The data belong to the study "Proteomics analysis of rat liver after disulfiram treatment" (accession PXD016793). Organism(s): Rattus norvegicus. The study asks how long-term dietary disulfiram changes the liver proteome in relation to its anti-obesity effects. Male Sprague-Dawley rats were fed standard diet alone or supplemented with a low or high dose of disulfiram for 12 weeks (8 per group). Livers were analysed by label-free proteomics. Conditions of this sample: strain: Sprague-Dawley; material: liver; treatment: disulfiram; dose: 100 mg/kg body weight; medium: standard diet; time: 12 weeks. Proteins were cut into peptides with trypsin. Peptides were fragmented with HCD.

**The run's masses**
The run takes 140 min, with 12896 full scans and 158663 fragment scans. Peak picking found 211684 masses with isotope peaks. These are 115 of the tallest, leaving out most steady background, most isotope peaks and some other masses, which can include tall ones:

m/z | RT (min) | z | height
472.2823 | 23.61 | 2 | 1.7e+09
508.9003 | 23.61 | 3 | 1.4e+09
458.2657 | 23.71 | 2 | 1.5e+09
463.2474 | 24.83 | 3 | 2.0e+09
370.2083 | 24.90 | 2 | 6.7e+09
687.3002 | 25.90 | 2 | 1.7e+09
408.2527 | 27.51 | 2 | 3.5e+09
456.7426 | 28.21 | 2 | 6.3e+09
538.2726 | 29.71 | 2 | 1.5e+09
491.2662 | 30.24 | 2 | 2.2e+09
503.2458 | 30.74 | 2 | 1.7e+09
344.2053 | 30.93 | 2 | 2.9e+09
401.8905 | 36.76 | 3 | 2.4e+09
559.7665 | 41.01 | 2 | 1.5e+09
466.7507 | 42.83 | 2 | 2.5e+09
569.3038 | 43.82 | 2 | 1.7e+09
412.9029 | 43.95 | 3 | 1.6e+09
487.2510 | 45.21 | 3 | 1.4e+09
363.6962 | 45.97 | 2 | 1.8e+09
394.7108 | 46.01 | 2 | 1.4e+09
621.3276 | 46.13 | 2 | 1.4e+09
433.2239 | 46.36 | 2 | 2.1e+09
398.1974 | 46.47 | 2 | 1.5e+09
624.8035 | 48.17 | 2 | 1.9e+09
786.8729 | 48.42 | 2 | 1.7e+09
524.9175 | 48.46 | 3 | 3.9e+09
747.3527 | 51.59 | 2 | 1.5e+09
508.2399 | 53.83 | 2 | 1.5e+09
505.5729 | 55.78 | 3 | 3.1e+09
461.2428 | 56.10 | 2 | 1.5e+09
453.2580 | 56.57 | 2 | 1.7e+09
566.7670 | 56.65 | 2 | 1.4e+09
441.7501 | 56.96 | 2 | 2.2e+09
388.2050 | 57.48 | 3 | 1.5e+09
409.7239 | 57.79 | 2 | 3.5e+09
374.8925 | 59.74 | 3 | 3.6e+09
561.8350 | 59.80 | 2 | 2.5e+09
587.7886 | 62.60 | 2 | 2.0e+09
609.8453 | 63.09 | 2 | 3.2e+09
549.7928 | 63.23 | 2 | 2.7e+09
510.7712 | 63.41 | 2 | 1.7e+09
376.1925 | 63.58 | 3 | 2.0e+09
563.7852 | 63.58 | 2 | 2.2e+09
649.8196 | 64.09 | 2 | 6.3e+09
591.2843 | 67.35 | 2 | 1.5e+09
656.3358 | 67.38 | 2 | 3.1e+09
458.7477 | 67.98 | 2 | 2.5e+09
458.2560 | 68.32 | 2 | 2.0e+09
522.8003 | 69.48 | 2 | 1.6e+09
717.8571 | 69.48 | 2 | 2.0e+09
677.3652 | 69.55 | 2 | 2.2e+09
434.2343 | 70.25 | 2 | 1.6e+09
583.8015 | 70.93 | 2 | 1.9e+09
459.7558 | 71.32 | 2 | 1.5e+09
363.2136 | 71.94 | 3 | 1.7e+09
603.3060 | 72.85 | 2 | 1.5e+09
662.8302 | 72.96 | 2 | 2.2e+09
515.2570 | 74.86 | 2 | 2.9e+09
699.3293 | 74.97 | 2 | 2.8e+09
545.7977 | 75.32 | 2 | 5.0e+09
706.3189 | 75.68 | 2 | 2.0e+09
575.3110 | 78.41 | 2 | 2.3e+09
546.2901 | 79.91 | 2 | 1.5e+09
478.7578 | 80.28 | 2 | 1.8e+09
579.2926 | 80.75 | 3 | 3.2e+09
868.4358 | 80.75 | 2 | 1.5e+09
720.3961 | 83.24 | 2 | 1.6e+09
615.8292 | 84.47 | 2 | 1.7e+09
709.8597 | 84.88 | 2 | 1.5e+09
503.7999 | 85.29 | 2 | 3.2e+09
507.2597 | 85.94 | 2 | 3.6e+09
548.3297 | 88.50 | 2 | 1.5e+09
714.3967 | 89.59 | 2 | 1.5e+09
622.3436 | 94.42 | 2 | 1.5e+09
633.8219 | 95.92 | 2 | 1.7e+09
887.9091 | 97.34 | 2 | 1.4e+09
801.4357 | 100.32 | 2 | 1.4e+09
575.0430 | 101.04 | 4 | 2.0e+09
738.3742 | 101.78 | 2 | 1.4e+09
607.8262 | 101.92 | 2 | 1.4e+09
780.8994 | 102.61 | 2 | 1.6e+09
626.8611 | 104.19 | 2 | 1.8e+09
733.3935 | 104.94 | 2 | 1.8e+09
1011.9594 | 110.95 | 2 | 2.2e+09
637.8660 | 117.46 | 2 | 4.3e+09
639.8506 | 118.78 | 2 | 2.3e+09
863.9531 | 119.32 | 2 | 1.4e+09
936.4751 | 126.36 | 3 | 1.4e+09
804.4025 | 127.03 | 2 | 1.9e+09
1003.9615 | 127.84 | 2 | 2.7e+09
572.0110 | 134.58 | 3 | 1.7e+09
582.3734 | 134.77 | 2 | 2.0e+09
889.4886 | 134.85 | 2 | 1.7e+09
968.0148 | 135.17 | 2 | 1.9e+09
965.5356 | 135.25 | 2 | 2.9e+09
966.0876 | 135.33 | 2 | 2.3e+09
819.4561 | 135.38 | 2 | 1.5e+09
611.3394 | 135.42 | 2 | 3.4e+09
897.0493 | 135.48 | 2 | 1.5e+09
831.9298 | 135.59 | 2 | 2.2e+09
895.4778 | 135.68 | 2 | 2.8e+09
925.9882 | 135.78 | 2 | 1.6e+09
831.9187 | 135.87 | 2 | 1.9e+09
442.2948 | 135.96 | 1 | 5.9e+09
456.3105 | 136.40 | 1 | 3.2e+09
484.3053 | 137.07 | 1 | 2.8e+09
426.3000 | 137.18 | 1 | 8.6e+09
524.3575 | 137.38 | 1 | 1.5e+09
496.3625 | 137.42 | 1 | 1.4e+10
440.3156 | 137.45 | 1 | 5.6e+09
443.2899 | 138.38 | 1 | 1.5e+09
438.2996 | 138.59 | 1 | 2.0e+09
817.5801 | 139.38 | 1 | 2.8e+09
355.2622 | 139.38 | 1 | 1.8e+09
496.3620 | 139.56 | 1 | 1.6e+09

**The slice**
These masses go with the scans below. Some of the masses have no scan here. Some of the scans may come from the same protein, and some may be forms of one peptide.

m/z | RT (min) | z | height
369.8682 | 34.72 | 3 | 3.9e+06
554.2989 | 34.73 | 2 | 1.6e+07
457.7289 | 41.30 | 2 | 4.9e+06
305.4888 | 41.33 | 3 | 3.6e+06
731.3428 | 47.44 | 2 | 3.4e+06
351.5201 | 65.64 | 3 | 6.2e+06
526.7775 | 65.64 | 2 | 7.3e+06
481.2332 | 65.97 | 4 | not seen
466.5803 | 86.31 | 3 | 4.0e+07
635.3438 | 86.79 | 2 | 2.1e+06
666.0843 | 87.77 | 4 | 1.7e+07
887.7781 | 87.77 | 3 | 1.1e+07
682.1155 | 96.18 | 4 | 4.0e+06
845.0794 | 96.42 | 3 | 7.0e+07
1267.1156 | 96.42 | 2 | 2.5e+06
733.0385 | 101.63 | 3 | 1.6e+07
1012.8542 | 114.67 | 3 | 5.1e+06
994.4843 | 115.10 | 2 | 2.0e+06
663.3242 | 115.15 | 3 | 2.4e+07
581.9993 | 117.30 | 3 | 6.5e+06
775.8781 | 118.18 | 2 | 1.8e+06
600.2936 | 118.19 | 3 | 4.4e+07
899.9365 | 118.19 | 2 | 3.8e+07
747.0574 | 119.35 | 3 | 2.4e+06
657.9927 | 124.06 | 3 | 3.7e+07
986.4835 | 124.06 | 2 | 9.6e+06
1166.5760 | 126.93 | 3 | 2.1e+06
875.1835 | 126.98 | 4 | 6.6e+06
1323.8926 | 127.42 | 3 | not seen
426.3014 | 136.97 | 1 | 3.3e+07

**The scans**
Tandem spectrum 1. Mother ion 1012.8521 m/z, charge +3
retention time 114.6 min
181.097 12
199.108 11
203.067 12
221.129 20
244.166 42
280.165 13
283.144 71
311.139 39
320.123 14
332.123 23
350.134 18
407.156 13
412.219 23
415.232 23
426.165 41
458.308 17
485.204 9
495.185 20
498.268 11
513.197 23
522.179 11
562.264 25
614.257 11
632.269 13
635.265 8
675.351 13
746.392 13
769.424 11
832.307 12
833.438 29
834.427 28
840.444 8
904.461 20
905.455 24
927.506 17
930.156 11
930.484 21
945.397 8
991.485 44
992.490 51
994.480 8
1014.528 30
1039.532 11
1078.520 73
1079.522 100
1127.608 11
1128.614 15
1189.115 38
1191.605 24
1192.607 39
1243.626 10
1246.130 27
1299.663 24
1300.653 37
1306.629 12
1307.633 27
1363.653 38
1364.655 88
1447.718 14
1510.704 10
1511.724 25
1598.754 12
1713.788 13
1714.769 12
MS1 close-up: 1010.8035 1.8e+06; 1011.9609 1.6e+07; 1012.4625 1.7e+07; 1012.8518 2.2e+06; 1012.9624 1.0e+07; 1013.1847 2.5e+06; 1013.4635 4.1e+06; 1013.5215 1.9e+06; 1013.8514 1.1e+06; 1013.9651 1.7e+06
Best hit: TFPTVNPTTGEVIGHVAEGDRADVDLAVR
Confidence: 60%
Also possible: -
From: Aldehyde dehydrogenase X, mitochondrial (Aldh1b1, Q66HF8), if the peptide is right
Peak annotations: 1189.115: y23 2+; 1246.130: y24 2+; 221.129: a2; 458.308: y4; 1039.532: y20 2+; 769.424: y7-H2O; 840.444: y8-H2O
Looks chimeric with: YFDSFGDLSSASAIM[Oxidation]GNPK, 2+, precursor 1011.96. Ions: 244.166: y2; 311.139: b2; 415.232: y4; 426.165: b3; 513.197: b4; 562.264: y5; 675.351: y6; 746.392: y7; 904.461: y9; 945.397: b8; 991.485: y10; 1078.520: y11; 1191.605: y12; 1306.629: y13; 1363.653: y14

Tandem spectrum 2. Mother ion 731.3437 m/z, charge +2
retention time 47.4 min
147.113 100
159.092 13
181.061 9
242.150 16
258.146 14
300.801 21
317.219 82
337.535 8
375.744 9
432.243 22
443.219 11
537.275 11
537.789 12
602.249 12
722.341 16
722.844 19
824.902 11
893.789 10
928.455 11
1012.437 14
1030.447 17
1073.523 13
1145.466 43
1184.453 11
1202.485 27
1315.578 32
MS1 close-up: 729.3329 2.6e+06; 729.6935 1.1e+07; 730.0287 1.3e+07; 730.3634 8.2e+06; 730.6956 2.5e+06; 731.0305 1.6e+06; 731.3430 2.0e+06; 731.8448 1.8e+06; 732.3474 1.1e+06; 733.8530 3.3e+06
Best hit: unidentified

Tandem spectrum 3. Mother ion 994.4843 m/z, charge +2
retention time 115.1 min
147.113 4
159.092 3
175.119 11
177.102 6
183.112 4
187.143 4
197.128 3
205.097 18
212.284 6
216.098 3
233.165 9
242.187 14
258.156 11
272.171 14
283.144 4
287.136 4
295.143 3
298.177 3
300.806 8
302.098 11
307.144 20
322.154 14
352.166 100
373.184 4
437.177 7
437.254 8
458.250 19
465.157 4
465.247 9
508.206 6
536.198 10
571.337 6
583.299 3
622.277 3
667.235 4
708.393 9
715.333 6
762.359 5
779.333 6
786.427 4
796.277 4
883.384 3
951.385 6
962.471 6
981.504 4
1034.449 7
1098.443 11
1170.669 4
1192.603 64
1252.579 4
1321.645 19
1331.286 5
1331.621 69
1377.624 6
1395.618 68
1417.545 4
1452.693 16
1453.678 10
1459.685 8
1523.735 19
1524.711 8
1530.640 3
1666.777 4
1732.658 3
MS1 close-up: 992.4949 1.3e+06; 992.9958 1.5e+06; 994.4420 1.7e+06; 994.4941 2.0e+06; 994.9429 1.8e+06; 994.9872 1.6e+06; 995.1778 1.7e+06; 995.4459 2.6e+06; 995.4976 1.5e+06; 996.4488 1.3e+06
Best hit: GFFIKPTVFGN[Deamidated]VQDDM[Oxidation]R
Confidence: 95%
Also possible: -
From: Aldehyde dehydrogenase X, mitochondrial (Aldh1b1, Q66HF8)
Peak annotations: 352.166: b3; 1331.621: y12-CH4SO; 1395.618: y12; 1192.603: b11-NH3; 1523.735: y13; 205.097: b2; 322.154: y2; 242.187: internal IK; 1098.443: y9; 258.156: y2-CH4SO; 175.119: y1; 465.247: b4; 437.254: b8-NH3 2+; 437.177: y3; 1034.449: y9-CH4SO; 1377.624: y12-H2O; 779.333: y6; 951.385: y8; 715.333: y6-CH4SO; 177.102: a2; 762.359: y13 2+; 373.184: y3-CH4SO; 295.143: internal FF; 298.177: internal PTV

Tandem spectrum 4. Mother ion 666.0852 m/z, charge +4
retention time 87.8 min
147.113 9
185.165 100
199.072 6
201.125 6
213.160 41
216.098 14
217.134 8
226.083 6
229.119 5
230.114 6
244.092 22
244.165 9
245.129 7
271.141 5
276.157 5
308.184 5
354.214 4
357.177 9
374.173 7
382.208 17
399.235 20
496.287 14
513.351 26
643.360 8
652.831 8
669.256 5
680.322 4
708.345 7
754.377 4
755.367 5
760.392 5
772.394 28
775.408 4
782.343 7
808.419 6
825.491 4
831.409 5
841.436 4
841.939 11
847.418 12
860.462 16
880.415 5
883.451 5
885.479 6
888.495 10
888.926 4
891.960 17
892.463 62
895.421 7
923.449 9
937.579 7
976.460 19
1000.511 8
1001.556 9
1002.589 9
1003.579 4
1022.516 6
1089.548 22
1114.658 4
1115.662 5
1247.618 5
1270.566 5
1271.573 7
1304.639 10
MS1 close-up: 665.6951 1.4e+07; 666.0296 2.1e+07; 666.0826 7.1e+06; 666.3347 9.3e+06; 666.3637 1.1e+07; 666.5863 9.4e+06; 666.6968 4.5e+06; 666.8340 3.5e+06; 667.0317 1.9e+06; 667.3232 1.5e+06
Best hit: KVGNPFELDTQQGPQVDKEQFEK
Confidence: 99%
Also possible: -
From: Aldehyde dehydrogenase X, mitochondrial (Aldh1b1, Q66HF8)
Peak annotations: 772.394: b7; 399.235: b4; 382.208: b4-NH3; 496.287: b5; 1304.639: y11; 923.449: y7; 147.113: y1; 1000.511: b9; 643.360: b6; 652.831: y11 2+; 374.173: internal PFE; 708.345: y12-NH3 2+; 808.419: y6; 1022.516: y8; 885.479: b8; 271.141: internal VGN; 1247.618: y10; 831.409: y14 2+; 880.415: y15-NH3 2+; 276.157: y2; 755.367: b7-NH3; 680.322: y5; 888.926: y15 2+; 754.377: b7-H2O

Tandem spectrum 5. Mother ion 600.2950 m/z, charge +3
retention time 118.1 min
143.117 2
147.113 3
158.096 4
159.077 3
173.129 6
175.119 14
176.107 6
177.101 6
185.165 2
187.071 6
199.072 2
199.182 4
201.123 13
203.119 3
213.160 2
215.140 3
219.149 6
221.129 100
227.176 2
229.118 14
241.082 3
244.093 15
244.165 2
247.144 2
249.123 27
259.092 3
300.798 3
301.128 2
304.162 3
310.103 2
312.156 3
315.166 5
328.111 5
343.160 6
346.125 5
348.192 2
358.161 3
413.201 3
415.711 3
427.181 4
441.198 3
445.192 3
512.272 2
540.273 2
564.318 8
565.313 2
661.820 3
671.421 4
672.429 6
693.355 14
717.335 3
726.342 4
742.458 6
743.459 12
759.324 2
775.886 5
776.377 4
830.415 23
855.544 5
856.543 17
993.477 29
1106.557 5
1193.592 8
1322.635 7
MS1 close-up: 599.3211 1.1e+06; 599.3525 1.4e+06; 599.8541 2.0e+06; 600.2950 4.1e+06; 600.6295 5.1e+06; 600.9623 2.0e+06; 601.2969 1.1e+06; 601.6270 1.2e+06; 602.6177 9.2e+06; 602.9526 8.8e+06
Best hit: TFVEESIYHEFLER
Confidence: 99%
Also possible: -
From: Aldehyde dehydrogenase X, mitochondrial (Aldh1b1, Q66HF8)
Peak annotations: 221.129: a2; 993.477: y7; 249.123: b2; 830.415: y6; 229.118: internal VE; 175.119: y1; 693.355: y5; 201.123: internal SI; 564.318: y4; 1193.592: y9; 1322.635: y10; 173.129: internal SI-CO; 219.149: internal FV-CO; 328.111: internal EES-H2O; 1106.557: y8; 346.125: internal EES; 726.342: y11 2+; 259.092: internal EE; 661.820: y10 2+; 415.711: y6 2+; 358.161: internal VEE; 445.192: internal VEES; 241.082: internal EE-H2O; 304.162: y2; 717.335: y11-H2O 2+; 348.192: b3; 247.144: internal FV; 301.128: internal YH

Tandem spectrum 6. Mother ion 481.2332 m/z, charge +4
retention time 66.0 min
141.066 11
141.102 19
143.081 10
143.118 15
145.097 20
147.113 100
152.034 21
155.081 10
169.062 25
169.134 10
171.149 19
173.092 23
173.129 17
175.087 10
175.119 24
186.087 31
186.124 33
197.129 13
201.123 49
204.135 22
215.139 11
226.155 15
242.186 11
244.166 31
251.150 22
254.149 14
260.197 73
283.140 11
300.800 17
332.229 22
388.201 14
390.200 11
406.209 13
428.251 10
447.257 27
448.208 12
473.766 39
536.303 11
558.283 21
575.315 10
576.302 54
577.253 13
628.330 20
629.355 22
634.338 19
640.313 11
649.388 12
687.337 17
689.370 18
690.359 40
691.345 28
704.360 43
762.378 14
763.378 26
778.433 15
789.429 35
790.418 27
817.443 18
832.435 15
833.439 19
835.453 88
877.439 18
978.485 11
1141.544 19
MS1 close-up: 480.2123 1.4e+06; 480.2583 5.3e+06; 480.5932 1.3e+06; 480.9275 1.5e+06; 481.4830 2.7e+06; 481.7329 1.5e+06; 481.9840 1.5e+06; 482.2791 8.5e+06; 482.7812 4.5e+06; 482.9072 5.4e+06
Best hit: none found

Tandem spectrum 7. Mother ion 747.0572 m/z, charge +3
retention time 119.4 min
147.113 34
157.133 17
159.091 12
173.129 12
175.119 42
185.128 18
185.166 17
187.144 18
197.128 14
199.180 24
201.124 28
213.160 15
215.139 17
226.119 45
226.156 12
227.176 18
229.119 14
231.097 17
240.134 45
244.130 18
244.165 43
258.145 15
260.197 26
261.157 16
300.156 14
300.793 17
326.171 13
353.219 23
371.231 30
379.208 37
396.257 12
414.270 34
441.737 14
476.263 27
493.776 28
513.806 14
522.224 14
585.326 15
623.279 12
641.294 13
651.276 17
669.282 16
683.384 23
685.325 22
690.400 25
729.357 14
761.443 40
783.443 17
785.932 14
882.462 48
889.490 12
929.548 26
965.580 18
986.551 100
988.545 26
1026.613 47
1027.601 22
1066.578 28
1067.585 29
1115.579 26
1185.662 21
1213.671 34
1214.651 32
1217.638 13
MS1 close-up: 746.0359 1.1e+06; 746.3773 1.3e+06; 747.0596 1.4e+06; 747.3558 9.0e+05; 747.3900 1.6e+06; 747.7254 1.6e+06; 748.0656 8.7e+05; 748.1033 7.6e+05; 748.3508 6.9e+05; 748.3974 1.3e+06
Best hit: EKLC[Trioxidation]FLDKVEPQATISEIK
Confidence: 90%
Also possible: -
From: Very-long-chain enoyl-CoA reductase (Tecr, Q64232)
Peak annotations: 986.551: y9; 882.462: b15 2+; 240.134: b2-H2O; 761.443: y7; 147.113: y1; 1214.651: y11; 371.231: b3; 493.776: y9 2+; 476.263: y4; 1115.579: y10; 260.197: y2; 690.400: y6; 353.219: b3-H2O; 651.276: b5-H2O; 669.282: b5; 258.145: b2; 785.932: y14 2+; 522.224: b4; 641.294: a5; 326.171: internal VEP; 889.490: y8

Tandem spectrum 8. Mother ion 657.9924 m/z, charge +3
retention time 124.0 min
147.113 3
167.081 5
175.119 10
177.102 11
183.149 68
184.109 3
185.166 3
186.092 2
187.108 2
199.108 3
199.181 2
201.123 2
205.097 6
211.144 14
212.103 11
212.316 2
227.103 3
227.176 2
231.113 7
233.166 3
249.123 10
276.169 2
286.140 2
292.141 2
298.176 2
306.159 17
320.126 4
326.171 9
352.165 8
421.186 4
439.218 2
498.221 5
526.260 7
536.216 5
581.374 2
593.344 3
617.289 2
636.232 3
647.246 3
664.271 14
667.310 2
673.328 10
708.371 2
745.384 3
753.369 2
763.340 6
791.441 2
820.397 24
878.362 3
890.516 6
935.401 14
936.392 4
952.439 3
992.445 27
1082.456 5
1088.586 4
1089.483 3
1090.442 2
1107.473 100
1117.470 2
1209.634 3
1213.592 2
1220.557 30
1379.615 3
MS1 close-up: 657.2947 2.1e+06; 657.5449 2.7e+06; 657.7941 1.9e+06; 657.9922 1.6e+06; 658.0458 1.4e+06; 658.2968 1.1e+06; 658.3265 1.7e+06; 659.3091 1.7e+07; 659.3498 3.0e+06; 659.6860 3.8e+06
Compared with scan 3, this peptide measures about 16.00 Da lighter. Shared peaks include scan 3's b2, b3 and y1. Shifted by that mass: that scan's y2 to 306.159, y3 to 421.186, y6 to 763.340, y9 to 1082.456, y12 to 1379.615.
Best hit: GFFIKPTVFGN[Deamidated]VQDDMR
Confidence: 99%
Also possible: -
From: Aldehyde dehydrogenase X, mitochondrial (Aldh1b1, Q66HF8)
Peak annotations: 306.159: y2; 664.271: y5; 177.102: a2; 175.119: y1; 352.165: b3; 763.340: y6; 890.516: b8; 205.097: b2; 1082.456: y9; 536.216: y4; 320.126: internal FGN[Deamidated]; 421.186: y3; 593.344: b5; 1209.634: b11; 878.362: y7; 1379.615: y12; 647.246: y5-NH3; 791.441: b7; 617.289: internal PTVFGN[Deamidated]; 298.176: internal PTV

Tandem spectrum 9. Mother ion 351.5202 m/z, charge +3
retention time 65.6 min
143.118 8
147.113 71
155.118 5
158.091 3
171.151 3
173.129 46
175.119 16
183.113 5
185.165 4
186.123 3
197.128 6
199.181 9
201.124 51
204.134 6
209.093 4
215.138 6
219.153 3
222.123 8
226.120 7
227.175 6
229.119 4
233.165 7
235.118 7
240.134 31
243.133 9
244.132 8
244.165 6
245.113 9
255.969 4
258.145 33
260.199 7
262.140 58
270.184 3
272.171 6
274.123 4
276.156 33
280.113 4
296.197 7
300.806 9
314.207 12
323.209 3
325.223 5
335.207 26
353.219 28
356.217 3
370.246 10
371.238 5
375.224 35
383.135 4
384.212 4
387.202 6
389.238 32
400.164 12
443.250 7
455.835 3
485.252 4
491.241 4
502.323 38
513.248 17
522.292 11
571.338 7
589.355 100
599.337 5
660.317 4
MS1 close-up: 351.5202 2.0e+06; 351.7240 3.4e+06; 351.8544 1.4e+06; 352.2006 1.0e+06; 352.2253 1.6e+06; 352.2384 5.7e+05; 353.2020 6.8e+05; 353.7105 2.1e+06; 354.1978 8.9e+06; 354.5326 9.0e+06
Best hit: EKLC[Carbamidomethyl]FLDK
Confidence: 99%
Also possible: -
From: Very-long-chain enoyl-CoA reductase (Tecr, Q64232)
Peak annotations: 147.113: y1; 262.140: y2; 375.224: y3; 258.145: b2; 240.134: b2-H2O; 353.219: b3-H2O; 513.248: b4-H2O; 522.292: y4; 245.113: y2-NH3; 244.132: y2-H2O; 387.202: b6-H2O 2+; 660.317: b5-H2O

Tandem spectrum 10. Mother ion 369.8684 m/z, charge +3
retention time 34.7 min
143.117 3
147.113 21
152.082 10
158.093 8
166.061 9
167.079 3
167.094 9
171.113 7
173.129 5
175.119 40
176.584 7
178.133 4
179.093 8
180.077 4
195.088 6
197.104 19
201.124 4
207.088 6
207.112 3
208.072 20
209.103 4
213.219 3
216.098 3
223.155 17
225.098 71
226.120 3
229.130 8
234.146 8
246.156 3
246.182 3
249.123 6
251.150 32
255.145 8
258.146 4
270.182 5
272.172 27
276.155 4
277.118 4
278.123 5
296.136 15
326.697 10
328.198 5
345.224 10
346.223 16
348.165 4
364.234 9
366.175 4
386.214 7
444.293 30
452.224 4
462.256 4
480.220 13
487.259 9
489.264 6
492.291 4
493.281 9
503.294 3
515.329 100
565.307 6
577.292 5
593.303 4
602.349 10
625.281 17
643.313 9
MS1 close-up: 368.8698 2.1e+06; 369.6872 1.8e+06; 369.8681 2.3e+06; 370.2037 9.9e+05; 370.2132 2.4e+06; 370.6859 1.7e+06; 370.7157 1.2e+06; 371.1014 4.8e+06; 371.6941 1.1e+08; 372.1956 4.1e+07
Best hit: HLLEQTNPR
Confidence: 99%
Also possible: -
From: Methylthioribose-1-phosphate isomerase (Mri1, Q5HZE4)
Peak annotations: 175.119: y1; 251.150: b2; 272.172: y2; 223.155: a2; 346.223: b3-H2O; 493.281: b4; 364.234: b3; 487.259: y4; 255.145: y2-NH3; 158.093: y1-NH3; 386.214: y3

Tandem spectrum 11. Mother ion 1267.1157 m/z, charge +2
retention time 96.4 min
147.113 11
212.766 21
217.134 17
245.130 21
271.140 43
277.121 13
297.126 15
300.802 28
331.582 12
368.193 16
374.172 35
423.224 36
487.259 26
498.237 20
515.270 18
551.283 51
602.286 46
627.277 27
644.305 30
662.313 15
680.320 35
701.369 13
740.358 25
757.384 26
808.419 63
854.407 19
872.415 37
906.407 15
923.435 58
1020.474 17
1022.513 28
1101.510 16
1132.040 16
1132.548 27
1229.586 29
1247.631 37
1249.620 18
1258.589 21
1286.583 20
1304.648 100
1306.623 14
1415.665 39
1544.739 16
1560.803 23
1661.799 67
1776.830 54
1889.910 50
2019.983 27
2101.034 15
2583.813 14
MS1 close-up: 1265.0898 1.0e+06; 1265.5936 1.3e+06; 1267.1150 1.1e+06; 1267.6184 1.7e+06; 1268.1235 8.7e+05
Compared with scan 4, the neutral mass is about 128.09 Da lighter. Recurring here: that scan's y1, y5, y6, y7, y8, y10 and y11. Shifted by that mass: that scan's b4 to 271.140 (b3 here), b5 to 368.193 (b4 here), b6 to 515.270 (b5 here), b7 to 644.305 (b6 here), b8 to 757.384 (b7 here).
Best hit: VGNPFELDTQQGPQVDKEQFEK
Confidence: 99%
Also possible: -
From: Aldehyde dehydrogenase X, mitochondrial (Aldh1b1, Q66HF8)
Peak annotations: 1304.648: y11; 1661.799: y14; 808.419: y6; 923.435: y7; 1776.830: y15; 551.283: y4; 1889.910: y16; 602.286: internal PFELD; 271.140: b3; 1415.665: y12-NH3; 1247.631: y10; 872.415: b8; 423.224: y3; 680.320: y5; 374.172: internal PFE; 644.305: b6; 1229.586: b11; 1022.513: y8; 627.277: b6-NH3; 1132.548: y9-H2O; 487.259: internal PFEL; 757.384: b7; 740.358: b7-NH3; 1258.589: p-NH3 2+; 245.130: internal PF; 498.237: b5-NH3; 1286.583: b12; 854.407: b8-H2O; 515.270: b5; 217.134: internal PF-CO; 1101.510: b10; 368.193: b4; 1132.040: y19 2+; 906.407: y7-NH3; 662.313: y5-H2O; 147.113: y1

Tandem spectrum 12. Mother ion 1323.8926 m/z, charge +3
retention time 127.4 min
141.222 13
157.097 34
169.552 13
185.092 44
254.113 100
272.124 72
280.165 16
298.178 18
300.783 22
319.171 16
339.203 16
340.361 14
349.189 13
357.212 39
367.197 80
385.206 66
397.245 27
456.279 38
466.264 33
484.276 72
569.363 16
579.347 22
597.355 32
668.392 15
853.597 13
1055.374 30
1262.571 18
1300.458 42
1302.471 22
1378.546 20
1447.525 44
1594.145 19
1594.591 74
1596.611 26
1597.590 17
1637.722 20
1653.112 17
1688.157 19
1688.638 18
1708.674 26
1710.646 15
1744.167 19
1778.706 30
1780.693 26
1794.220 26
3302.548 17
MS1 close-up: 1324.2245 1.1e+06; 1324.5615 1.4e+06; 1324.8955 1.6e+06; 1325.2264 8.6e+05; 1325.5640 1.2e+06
Best hit: SPSIVLADADMDHAVDQC[Carbamidomethyl]HEALFFNMGQC[Carbamidomethyl]C[Carbamidomethyl]C[Carbamidomethyl]AGSR
Confidence: 90%
Also possible: -
From: Aldehyde dehydrogenase X, mitochondrial (Aldh1b1, Q66HF8)
Peak annotations: 254.113: b3-H2O; 367.197: b4-H2O; 1594.591: y13; 484.276: b5; 272.124: b3; 385.206: b4; 185.092: b2; 1447.525: y12; 1300.458: y11; 357.212: a4; 456.279: a5; 157.097: a2; 466.264: b5-H2O; 597.355: b6; 1778.706: y15; 1055.374: y9; 397.245: internal PSIV; 579.347: b6-H2O; 1637.722: b16; 1594.145: y27 2+; 319.171: y3; 569.363: a6; 668.392: b7

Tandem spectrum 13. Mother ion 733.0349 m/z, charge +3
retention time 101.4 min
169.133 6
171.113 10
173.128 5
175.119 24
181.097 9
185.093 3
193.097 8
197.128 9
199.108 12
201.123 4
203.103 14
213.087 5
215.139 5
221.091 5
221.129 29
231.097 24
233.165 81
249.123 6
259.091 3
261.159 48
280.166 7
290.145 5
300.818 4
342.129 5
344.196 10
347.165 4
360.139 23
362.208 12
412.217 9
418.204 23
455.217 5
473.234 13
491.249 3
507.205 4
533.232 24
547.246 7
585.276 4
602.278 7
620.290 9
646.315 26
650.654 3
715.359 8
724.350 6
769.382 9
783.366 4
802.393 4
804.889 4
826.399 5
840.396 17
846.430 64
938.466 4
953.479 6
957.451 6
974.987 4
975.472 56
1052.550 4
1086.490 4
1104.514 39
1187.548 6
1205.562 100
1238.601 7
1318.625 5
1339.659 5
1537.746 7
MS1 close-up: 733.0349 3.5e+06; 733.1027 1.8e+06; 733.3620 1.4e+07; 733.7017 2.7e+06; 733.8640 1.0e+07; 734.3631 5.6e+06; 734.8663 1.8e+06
Best hit: TFPTVNPTTGEVIGHVAEGDR
Confidence: 95%
Also possible: -
From: Aldehyde dehydrogenase X, mitochondrial (Aldh1b1, Q66HF8)
Peak annotations: 221.129: a2; 646.315: y6; 175.119: y1; 840.396: y8; 769.382: y15 2+; 1238.601: y12; 547.246: y5; 1537.746: y15; 249.123: b2; 953.479: y9; 826.399: y16 2+; 290.145: y2; 1339.659: y13; 1052.550: y10; 347.165: y3; 783.366: y7; 974.987: y19 2+
Looks chimeric with: FLTEELSLDQDR, 2+, precursor 733.36. Ions: 261.159: b2; 362.208: b3; 418.204: y3; 491.249: b4; 533.232: y4; 620.290: b5; 846.430: y7; 975.472: y8; 1104.514: y9; 1205.562: y10

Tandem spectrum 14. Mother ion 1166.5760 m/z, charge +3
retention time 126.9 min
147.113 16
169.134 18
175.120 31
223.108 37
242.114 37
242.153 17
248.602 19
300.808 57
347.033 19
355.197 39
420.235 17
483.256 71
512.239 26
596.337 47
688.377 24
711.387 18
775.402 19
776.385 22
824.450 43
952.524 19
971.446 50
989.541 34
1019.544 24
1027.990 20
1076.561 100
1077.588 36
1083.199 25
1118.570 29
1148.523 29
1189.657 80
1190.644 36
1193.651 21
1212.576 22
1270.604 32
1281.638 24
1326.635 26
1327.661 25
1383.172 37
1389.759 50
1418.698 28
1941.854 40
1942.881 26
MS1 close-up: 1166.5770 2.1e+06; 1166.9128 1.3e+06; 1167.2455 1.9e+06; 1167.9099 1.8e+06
Best hit: YSPGSLQILDQLQLPEHC[Carbamidomethyl]HYETLSSVQQAR
Confidence: 90%
Also possible: -
From: Methylthioribose-1-phosphate isomerase (Mri1, Q5HZE4)
Peak annotations: 483.256: internal PGSLQ; 971.446: y16 2+; 596.337: internal PGSLQI; 1941.854: y16; 355.197: internal PGSL; 242.114: internal SPG; 223.108: a2; 1383.172: y23 2+; 989.541: y9; 175.120: y1; 1118.570: y10; 1418.698: y12; 1326.635: y22 2+; 1083.199: y28 3+; 1281.638: y11; 688.377: y6; 1212.576: y20 2+; 1027.990: y17 2+; 775.402: y7

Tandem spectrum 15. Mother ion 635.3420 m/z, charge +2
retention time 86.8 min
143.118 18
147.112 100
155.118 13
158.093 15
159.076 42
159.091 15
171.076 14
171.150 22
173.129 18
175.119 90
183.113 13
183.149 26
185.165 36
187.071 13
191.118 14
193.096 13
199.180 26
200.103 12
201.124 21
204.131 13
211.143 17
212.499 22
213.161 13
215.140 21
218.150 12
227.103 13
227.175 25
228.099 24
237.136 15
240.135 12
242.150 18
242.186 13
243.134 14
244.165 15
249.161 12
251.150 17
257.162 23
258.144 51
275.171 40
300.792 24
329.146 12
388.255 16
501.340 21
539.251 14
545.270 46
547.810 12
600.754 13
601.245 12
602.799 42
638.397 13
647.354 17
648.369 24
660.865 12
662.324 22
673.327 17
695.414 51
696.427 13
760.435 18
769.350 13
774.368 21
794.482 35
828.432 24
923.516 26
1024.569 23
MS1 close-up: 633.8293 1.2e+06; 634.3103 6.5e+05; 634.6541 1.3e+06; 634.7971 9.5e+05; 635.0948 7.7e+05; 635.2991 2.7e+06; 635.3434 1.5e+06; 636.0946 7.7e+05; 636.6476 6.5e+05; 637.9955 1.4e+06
Best hit: TGSTEVGHLIQK
Confidence: 99%
Also possible: -
From: Aldehyde dehydrogenase X, mitochondrial (Aldh1b1, Q66HF8)
Peak annotations: 147.112: y1; 258.144: y2-NH3; 695.414: y6; 159.076: b2; 275.171: y2; 794.482: y7; 923.516: y8; 228.099: b3-H2O; 257.162: y2-H2O; 1024.569: y9; 501.340: y4; 388.255: y3; 769.350: b8; 638.397: y5; 329.146: b4-H2O

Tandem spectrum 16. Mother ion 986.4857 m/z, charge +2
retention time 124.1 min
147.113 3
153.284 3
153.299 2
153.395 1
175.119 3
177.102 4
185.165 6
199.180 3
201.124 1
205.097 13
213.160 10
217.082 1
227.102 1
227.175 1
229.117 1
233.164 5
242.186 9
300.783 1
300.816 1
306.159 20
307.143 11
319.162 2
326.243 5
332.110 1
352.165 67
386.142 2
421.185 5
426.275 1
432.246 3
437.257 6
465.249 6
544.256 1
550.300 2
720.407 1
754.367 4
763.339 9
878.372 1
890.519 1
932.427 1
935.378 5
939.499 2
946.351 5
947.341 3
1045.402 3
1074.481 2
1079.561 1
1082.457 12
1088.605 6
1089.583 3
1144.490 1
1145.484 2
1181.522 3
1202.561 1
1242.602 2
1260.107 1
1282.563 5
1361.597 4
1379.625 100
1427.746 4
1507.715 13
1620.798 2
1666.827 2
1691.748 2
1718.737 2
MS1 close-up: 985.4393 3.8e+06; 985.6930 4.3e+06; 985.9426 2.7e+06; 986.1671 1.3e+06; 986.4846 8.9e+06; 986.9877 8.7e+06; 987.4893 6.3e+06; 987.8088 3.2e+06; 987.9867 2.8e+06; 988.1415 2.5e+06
The same neutral mass as scan 8, at another charge and at about the same time. Shared peaks include that scan's b8, y1, y2, y3, y6, y7, y9 and y12.
Best hit: GFFIKPTVFGN[Deamidated]VQDDMR
Confidence: 98%
Also possible: -
From: Aldehyde dehydrogenase X, mitochondrial (Aldh1b1, Q66HF8)
Peak annotations: 1379.625: y12; 352.165: b3; 306.159: y2; 205.097: b2; 1507.715: y13; 1082.457: y9; 242.186: internal IK; 763.339: y6; 465.249: b4; 437.257: a4; 1282.563: y11; 421.185: y3; 935.378: y8; 177.102: a2; 1361.597: y12-H2O; 754.367: y13 2+; 175.119: y1; 1181.522: y10; 1620.798: y14; 1666.827: b15; 890.519: b8; 878.372: y7; 201.124: internal TV

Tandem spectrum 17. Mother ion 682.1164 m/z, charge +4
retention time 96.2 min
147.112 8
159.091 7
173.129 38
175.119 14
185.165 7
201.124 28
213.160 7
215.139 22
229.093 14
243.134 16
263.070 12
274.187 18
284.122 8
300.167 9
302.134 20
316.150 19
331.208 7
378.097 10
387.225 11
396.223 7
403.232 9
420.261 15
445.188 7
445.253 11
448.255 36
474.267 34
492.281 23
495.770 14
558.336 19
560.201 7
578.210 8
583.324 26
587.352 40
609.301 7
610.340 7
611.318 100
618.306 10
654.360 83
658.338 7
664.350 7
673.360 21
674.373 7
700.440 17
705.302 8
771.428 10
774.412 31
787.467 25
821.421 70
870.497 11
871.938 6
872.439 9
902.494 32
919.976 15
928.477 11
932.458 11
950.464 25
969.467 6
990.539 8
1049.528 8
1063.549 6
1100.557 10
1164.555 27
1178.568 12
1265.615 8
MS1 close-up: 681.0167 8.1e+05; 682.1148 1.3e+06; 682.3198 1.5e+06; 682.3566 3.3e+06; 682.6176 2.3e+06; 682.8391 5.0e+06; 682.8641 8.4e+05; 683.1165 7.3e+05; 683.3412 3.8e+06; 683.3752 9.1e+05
Best hit: LETGKEIVIEERPSQELTDLNGVR
Confidence: 99%
Also possible: -
From: Methylthioribose-1-phosphate isomerase (Mri1, Q5HZE4)
Peak annotations: 774.412: y7; 215.139: a2; 673.360: y6; 558.336: y5; 274.187: y2; 243.134: b2; 919.976: b16 2+; 175.119: y1; 928.477: y16 2+; 445.253: y4; 870.497: b8; 771.428: b7; 872.439: y15 2+ isotope; 331.208: y3; 658.338: b6; 871.938: y15 2+
Looks chimeric with: SLDM[Oxidation]DSIIAEVR, 2+, precursor 682.84. Ions: 201.124: b2; 316.150: b3; 403.232: y3; 474.267: y4; 578.210: b5; 587.352: y5; 700.440: y6; 787.467: y7; 902.494: y8; 1049.528: y9; 1164.555: y10

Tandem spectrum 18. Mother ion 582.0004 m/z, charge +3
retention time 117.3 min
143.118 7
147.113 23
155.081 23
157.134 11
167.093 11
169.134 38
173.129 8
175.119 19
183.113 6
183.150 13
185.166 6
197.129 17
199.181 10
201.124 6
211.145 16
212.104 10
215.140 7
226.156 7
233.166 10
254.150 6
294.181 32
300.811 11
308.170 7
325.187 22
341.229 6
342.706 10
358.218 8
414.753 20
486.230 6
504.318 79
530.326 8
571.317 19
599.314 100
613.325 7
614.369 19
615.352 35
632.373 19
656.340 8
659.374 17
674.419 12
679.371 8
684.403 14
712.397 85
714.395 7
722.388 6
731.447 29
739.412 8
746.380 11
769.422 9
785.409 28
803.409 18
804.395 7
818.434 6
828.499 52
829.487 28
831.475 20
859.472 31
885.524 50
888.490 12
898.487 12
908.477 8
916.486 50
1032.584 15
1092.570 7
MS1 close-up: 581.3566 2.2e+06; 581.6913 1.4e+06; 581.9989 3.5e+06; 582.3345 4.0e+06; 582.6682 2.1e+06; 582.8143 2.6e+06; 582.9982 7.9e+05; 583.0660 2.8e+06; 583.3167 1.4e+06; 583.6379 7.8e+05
Best hit: IAREEIFGPVQPLFK
Confidence: 99%
Also possible: -
From: Aldehyde dehydrogenase X, mitochondrial (Aldh1b1, Q66HF8)
Peak annotations: 599.314: b5; 712.397: b6; 504.318: y4; 828.499: y7; 885.524: y8; 916.486: b8; 169.134: internal PV-CO; 615.352: y5-NH3; 294.181: y2; 859.472: b7; 731.447: y6; 147.113: y1; 155.081: internal GP; 325.187: internal PVQ; 831.475: a7; 414.753: y7 2+; 571.317: a5; 632.373: y5; 197.129: internal PV; 211.145: internal PL; 1032.584: y9; 684.403: a6; 183.150: internal PL-CO; 888.490: a8; 898.487: b8-H2O; 157.134: a2; 341.229: b3; 254.150: internal GPV; 486.230: internal AREE

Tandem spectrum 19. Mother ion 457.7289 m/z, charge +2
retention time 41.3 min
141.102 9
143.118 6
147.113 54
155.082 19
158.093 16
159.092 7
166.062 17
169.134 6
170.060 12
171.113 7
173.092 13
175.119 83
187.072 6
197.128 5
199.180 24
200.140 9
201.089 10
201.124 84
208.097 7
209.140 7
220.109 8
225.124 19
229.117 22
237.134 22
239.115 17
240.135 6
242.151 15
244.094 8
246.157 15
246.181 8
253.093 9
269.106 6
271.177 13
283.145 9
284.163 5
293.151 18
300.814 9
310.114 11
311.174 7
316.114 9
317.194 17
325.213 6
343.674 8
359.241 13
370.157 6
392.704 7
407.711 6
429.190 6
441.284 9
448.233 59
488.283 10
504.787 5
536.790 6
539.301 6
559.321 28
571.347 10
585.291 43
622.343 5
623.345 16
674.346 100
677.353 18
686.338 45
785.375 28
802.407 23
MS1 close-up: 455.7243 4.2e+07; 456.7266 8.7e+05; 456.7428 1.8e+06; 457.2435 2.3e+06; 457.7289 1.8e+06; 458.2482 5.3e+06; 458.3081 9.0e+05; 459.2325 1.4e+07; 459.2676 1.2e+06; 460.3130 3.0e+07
Best hit: DLTHMAAR
Confidence: 99%
Also possible: -
From: Methylthioribose-1-phosphate isomerase (Mri1, Q5HZE4)
Peak annotations: 201.124: a2; 175.119: y1; 448.233: y4; 686.338: y6; 585.291: y5; 229.117: b2; 293.151: y5 2+; 317.194: y3; 158.093: y1-NH3; 246.157: y2; 343.674: y6 2+; 370.157: internal THM

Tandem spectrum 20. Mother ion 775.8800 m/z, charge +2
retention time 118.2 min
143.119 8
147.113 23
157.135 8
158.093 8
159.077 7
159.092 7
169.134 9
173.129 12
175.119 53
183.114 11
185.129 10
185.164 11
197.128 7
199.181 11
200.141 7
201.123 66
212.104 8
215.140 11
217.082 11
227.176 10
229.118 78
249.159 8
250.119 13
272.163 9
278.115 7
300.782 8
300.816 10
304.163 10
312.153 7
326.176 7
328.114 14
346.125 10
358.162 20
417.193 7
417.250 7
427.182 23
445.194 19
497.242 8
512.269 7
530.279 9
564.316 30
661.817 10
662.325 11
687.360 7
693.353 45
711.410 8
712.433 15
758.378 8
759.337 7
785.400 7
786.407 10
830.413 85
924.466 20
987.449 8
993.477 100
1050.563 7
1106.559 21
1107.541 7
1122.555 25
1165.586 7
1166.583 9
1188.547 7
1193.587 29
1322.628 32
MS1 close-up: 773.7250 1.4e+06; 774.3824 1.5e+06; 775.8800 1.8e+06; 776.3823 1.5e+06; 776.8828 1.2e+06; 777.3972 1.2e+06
Against scan 5, the neutral mass is about 248.12 Da lighter. The two peak together, so the shorter may have broken off the longer in the ion source. The peaks in common include that scan's y4, y5, y6, y7, y8, y9, y10 and y10 2+.
Best hit: VEESIYHEFLER
Confidence: 99%
Also possible: -
From: Aldehyde dehydrogenase X, mitochondrial (Aldh1b1, Q66HF8)
Peak annotations: 993.477: y7; 830.413: y6; 229.118: b2; 201.123: a2; 175.119: y1; 693.353: y5; 1322.628: y10; 564.316: y4; 1193.587: y9; 427.182: b4-H2O; 1106.559: y8; 358.162: b3; 445.194: b4; 328.114: internal EES-H2O; 217.082: internal ES; 346.125: internal EES; 661.817: y10 2+; 304.163: y2; 158.093: y1-NH3; 497.242: y7 2+; 987.449: b8; 417.250: y3

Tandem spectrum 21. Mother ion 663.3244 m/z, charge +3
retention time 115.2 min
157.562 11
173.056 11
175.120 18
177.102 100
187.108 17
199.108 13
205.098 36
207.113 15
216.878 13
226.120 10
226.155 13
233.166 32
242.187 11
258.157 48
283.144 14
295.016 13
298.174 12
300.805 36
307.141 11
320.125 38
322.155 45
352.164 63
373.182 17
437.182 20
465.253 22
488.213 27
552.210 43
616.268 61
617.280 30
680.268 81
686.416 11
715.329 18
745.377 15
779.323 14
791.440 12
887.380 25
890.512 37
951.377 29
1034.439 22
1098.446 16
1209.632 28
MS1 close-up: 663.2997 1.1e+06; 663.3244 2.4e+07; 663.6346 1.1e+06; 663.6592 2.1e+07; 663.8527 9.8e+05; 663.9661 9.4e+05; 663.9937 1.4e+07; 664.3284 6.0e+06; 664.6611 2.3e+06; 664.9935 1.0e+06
Same neutral mass as scan 3, in a different charge state and at about the same time. Shared peaks include that scan's b3, b4, y1, y2, y3, y6, y8 and y9.
Best hit: GFFIKPTVFGN[Deamidated]VQDDM[Oxidation]R
Confidence: 95%
Also possible: -
From: Aldehyde dehydrogenase X, mitochondrial (Aldh1b1, Q66HF8)
Peak annotations: 177.102: a2; 680.268: y5; 352.164: b3; 616.268: y5-CH4SO; 258.157: y2-CH4SO; 322.155: y2; 552.210: y4; 320.125: internal FGN[Deamidated]; 890.512: b8; 205.098: b2; 951.377: y8; 1209.632: b11; 488.213: y4-CH4SO; 465.253: b4; 437.182: y3; 175.120: y1; 373.182: y3-CH4SO; 1098.446: y9; 779.323: y6; 226.155: internal KP; 199.108: internal PT; 791.440: b7; 298.174: internal PTV; 173.056: internal GN[Deamidated]; 242.187: internal IK

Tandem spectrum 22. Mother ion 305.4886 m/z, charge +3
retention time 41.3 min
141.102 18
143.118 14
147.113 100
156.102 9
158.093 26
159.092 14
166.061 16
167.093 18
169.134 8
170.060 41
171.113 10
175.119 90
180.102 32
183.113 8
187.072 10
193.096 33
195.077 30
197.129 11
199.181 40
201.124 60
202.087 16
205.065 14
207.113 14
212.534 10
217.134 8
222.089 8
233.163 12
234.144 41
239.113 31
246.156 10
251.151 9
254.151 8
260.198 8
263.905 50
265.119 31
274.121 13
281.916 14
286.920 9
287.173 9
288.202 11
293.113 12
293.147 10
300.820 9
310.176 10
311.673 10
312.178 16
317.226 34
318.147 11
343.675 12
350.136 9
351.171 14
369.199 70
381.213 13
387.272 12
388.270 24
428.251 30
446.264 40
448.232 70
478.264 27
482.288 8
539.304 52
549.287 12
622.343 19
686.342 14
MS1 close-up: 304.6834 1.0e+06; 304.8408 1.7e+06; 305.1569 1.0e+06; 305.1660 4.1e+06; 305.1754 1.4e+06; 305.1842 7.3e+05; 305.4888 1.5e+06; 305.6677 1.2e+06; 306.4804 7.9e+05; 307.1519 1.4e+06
Same neutral mass as scan 19, in a different charge state and at about the same time. Recurring here: scan 19's y1, y2, y4, y5 2+, y6 and y6 2+.
Best hit: DLTHMAAR
Confidence: 95%
Also possible: -
From: Methylthioribose-1-phosphate isomerase (Mri1, Q5HZE4)
Peak annotations: 175.119: y1; 448.232: y4; 201.124: a2; 158.093: y1-NH3; 686.342: y6; 274.121: internal MAA; 343.675: y6 2+; 246.156: y2; 293.147: y5 2+

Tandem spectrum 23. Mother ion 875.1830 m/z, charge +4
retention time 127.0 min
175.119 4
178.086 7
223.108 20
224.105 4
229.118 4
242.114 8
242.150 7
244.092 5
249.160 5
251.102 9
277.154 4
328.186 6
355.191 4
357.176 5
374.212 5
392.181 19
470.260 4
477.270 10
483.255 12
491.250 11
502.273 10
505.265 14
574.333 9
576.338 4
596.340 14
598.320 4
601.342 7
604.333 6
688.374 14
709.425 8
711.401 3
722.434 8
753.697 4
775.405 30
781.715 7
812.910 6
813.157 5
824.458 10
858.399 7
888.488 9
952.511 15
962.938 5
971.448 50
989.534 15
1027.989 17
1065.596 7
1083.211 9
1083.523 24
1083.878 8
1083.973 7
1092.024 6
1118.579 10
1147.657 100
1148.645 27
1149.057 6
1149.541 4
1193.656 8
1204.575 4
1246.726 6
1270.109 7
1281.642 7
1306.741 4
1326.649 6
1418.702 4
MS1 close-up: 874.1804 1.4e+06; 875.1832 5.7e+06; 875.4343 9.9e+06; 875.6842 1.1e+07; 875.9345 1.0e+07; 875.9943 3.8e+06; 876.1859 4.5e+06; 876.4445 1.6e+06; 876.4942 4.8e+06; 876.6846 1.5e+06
The same neutral mass as scan 14, in a different charge state and at about the same time. The peaks in common include that scan's y9, y10, y11, y12, y16 2+, y17 2+, y22 2+ and y28 3+.
Best hit: YSPGSLQILDQLQLPEHC[Carbamidomethyl]HYETLSSVQQAR
Confidence: 99%
Also possible: -
From: Methylthioribose-1-phosphate isomerase (Mri1, Q5HZE4)
Peak annotations: 971.448: y16 2+; 775.405: y7; 223.108: a2; 1027.989: y17 2+; 989.534: y9; 596.340: internal PGSLQI; 688.374: y6; 483.255: internal PGSLQ; 502.273: y4; 1118.579: y10; 888.488: y8; 1083.211: y28 3+; 251.102: b2; 242.114: internal SPG; 1281.642: y11; 1270.109: y21 2+; 858.399: y14 2+; 601.342: y5; 1092.024: y18 2+; 1326.649: y22 2+; 374.212: y3; 962.938: y16-NH3 2+; 357.176: internal LDQ; 1418.702: y12; 224.105: internal SPG-H2O; 175.119: y1; 470.260: internal QILD
Looks chimeric with: YIDLVPTNLPHLVTR, 2+, precursor 876.00. Ions: 277.154: b2; 392.181: b3; 505.265: b4; 604.333: b5; 722.434: y6; 1147.657: y10; 1246.726: y11

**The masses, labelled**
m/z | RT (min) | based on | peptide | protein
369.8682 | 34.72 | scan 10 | HLLEQTNPR | Mri1
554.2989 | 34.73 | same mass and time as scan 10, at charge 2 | HLLEQTNPR | Mri1
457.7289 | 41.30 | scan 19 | DLTHMAAR | Mri1
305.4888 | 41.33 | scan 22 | DLTHMAAR | Mri1
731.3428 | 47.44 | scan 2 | unlabelled | -
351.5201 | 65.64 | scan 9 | EKLC[Carbamidomethyl]FLDK | Tecr
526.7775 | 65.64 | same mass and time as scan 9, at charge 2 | EKLC[Carbamidomethyl]FLDK | Tecr
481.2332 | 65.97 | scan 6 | unlabelled | -
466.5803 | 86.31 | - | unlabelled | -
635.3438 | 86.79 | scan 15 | TGSTEVGHLIQK | Aldh1b1
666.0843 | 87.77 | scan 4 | KVGNPFELDTQQGPQVDKEQFEK | Aldh1b1
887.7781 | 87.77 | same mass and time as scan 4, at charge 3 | KVGNPFELDTQQGPQVDKEQFEK | Aldh1b1
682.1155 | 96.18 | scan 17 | LETGKEIVIEERPSQELTDLNGVR | Mri1
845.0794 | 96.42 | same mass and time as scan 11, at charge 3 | VGNPFELDTQQGPQVDKEQFEK | Aldh1b1
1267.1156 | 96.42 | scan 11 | VGNPFELDTQQGPQVDKEQFEK | Aldh1b1
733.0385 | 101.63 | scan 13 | TFPTVNPTTGEVIGHVAEGDR | Aldh1b1
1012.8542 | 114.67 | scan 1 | TFPTVNPTTGEVIGHVAEGDRADVDLAVR (uncertain) | Aldh1b1, if the peptide is right
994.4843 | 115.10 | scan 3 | GFFIKPTVFGN[Deamidated]VQDDM[Oxidation]R | Aldh1b1
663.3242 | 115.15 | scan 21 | GFFIKPTVFGN[Deamidated]VQDDM[Oxidation]R | Aldh1b1
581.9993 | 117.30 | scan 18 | IAREEIFGPVQPLFK | Aldh1b1
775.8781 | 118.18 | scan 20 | VEESIYHEFLER | Aldh1b1
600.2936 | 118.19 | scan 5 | TFVEESIYHEFLER | Aldh1b1
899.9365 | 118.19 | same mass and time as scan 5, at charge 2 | TFVEESIYHEFLER | Aldh1b1
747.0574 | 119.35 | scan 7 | EKLC[Trioxidation]FLDKVEPQATISEIK | Tecr
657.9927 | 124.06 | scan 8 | GFFIKPTVFGN[Deamidated]VQDDMR | Aldh1b1
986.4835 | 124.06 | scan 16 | GFFIKPTVFGN[Deamidated]VQDDMR | Aldh1b1
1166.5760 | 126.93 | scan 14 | YSPGSLQILDQLQLPEHC[Carbamidomethyl]HYETLSSVQQAR | Mri1
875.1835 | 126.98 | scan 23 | YSPGSLQILDQLQLPEHC[Carbamidomethyl]HYETLSSVQQAR | Mri1
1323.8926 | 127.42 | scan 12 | SPSIVLADADMDHAVDQC[Carbamidomethyl]HEALFFNMGQC[Carbamidomethyl]C[Carbamidomethyl]C[Carbamidomethyl]AGSR | Aldh1b1
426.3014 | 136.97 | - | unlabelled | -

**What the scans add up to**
- Scans 3, 4, 5, 8, 11, 12, 13, 15, 16, 18, 20 and 21: 9 peptides of Aldehyde dehydrogenase X, mitochondrial (Aldh1b1, Q66HF8). These scans cover residues 55-75, 263-274, 292-340, 349-371 and 397-428 of its 519 residues. Scan 1 may belong here too.
- Scans 7 and 9: 2 peptides of Very-long-chain enoyl-CoA reductase (Tecr, Q64232). These scans cover residues 15-33 of its 308 residues.
- Scans 10, 14, 17, 19, 22 and 23: 4 peptides of Methylthioribose-1-phosphate isomerase (Mri1, Q5HZE4). These scans cover residues 8-37, 102-109, 150-158 and 289-312 of its 369 residues.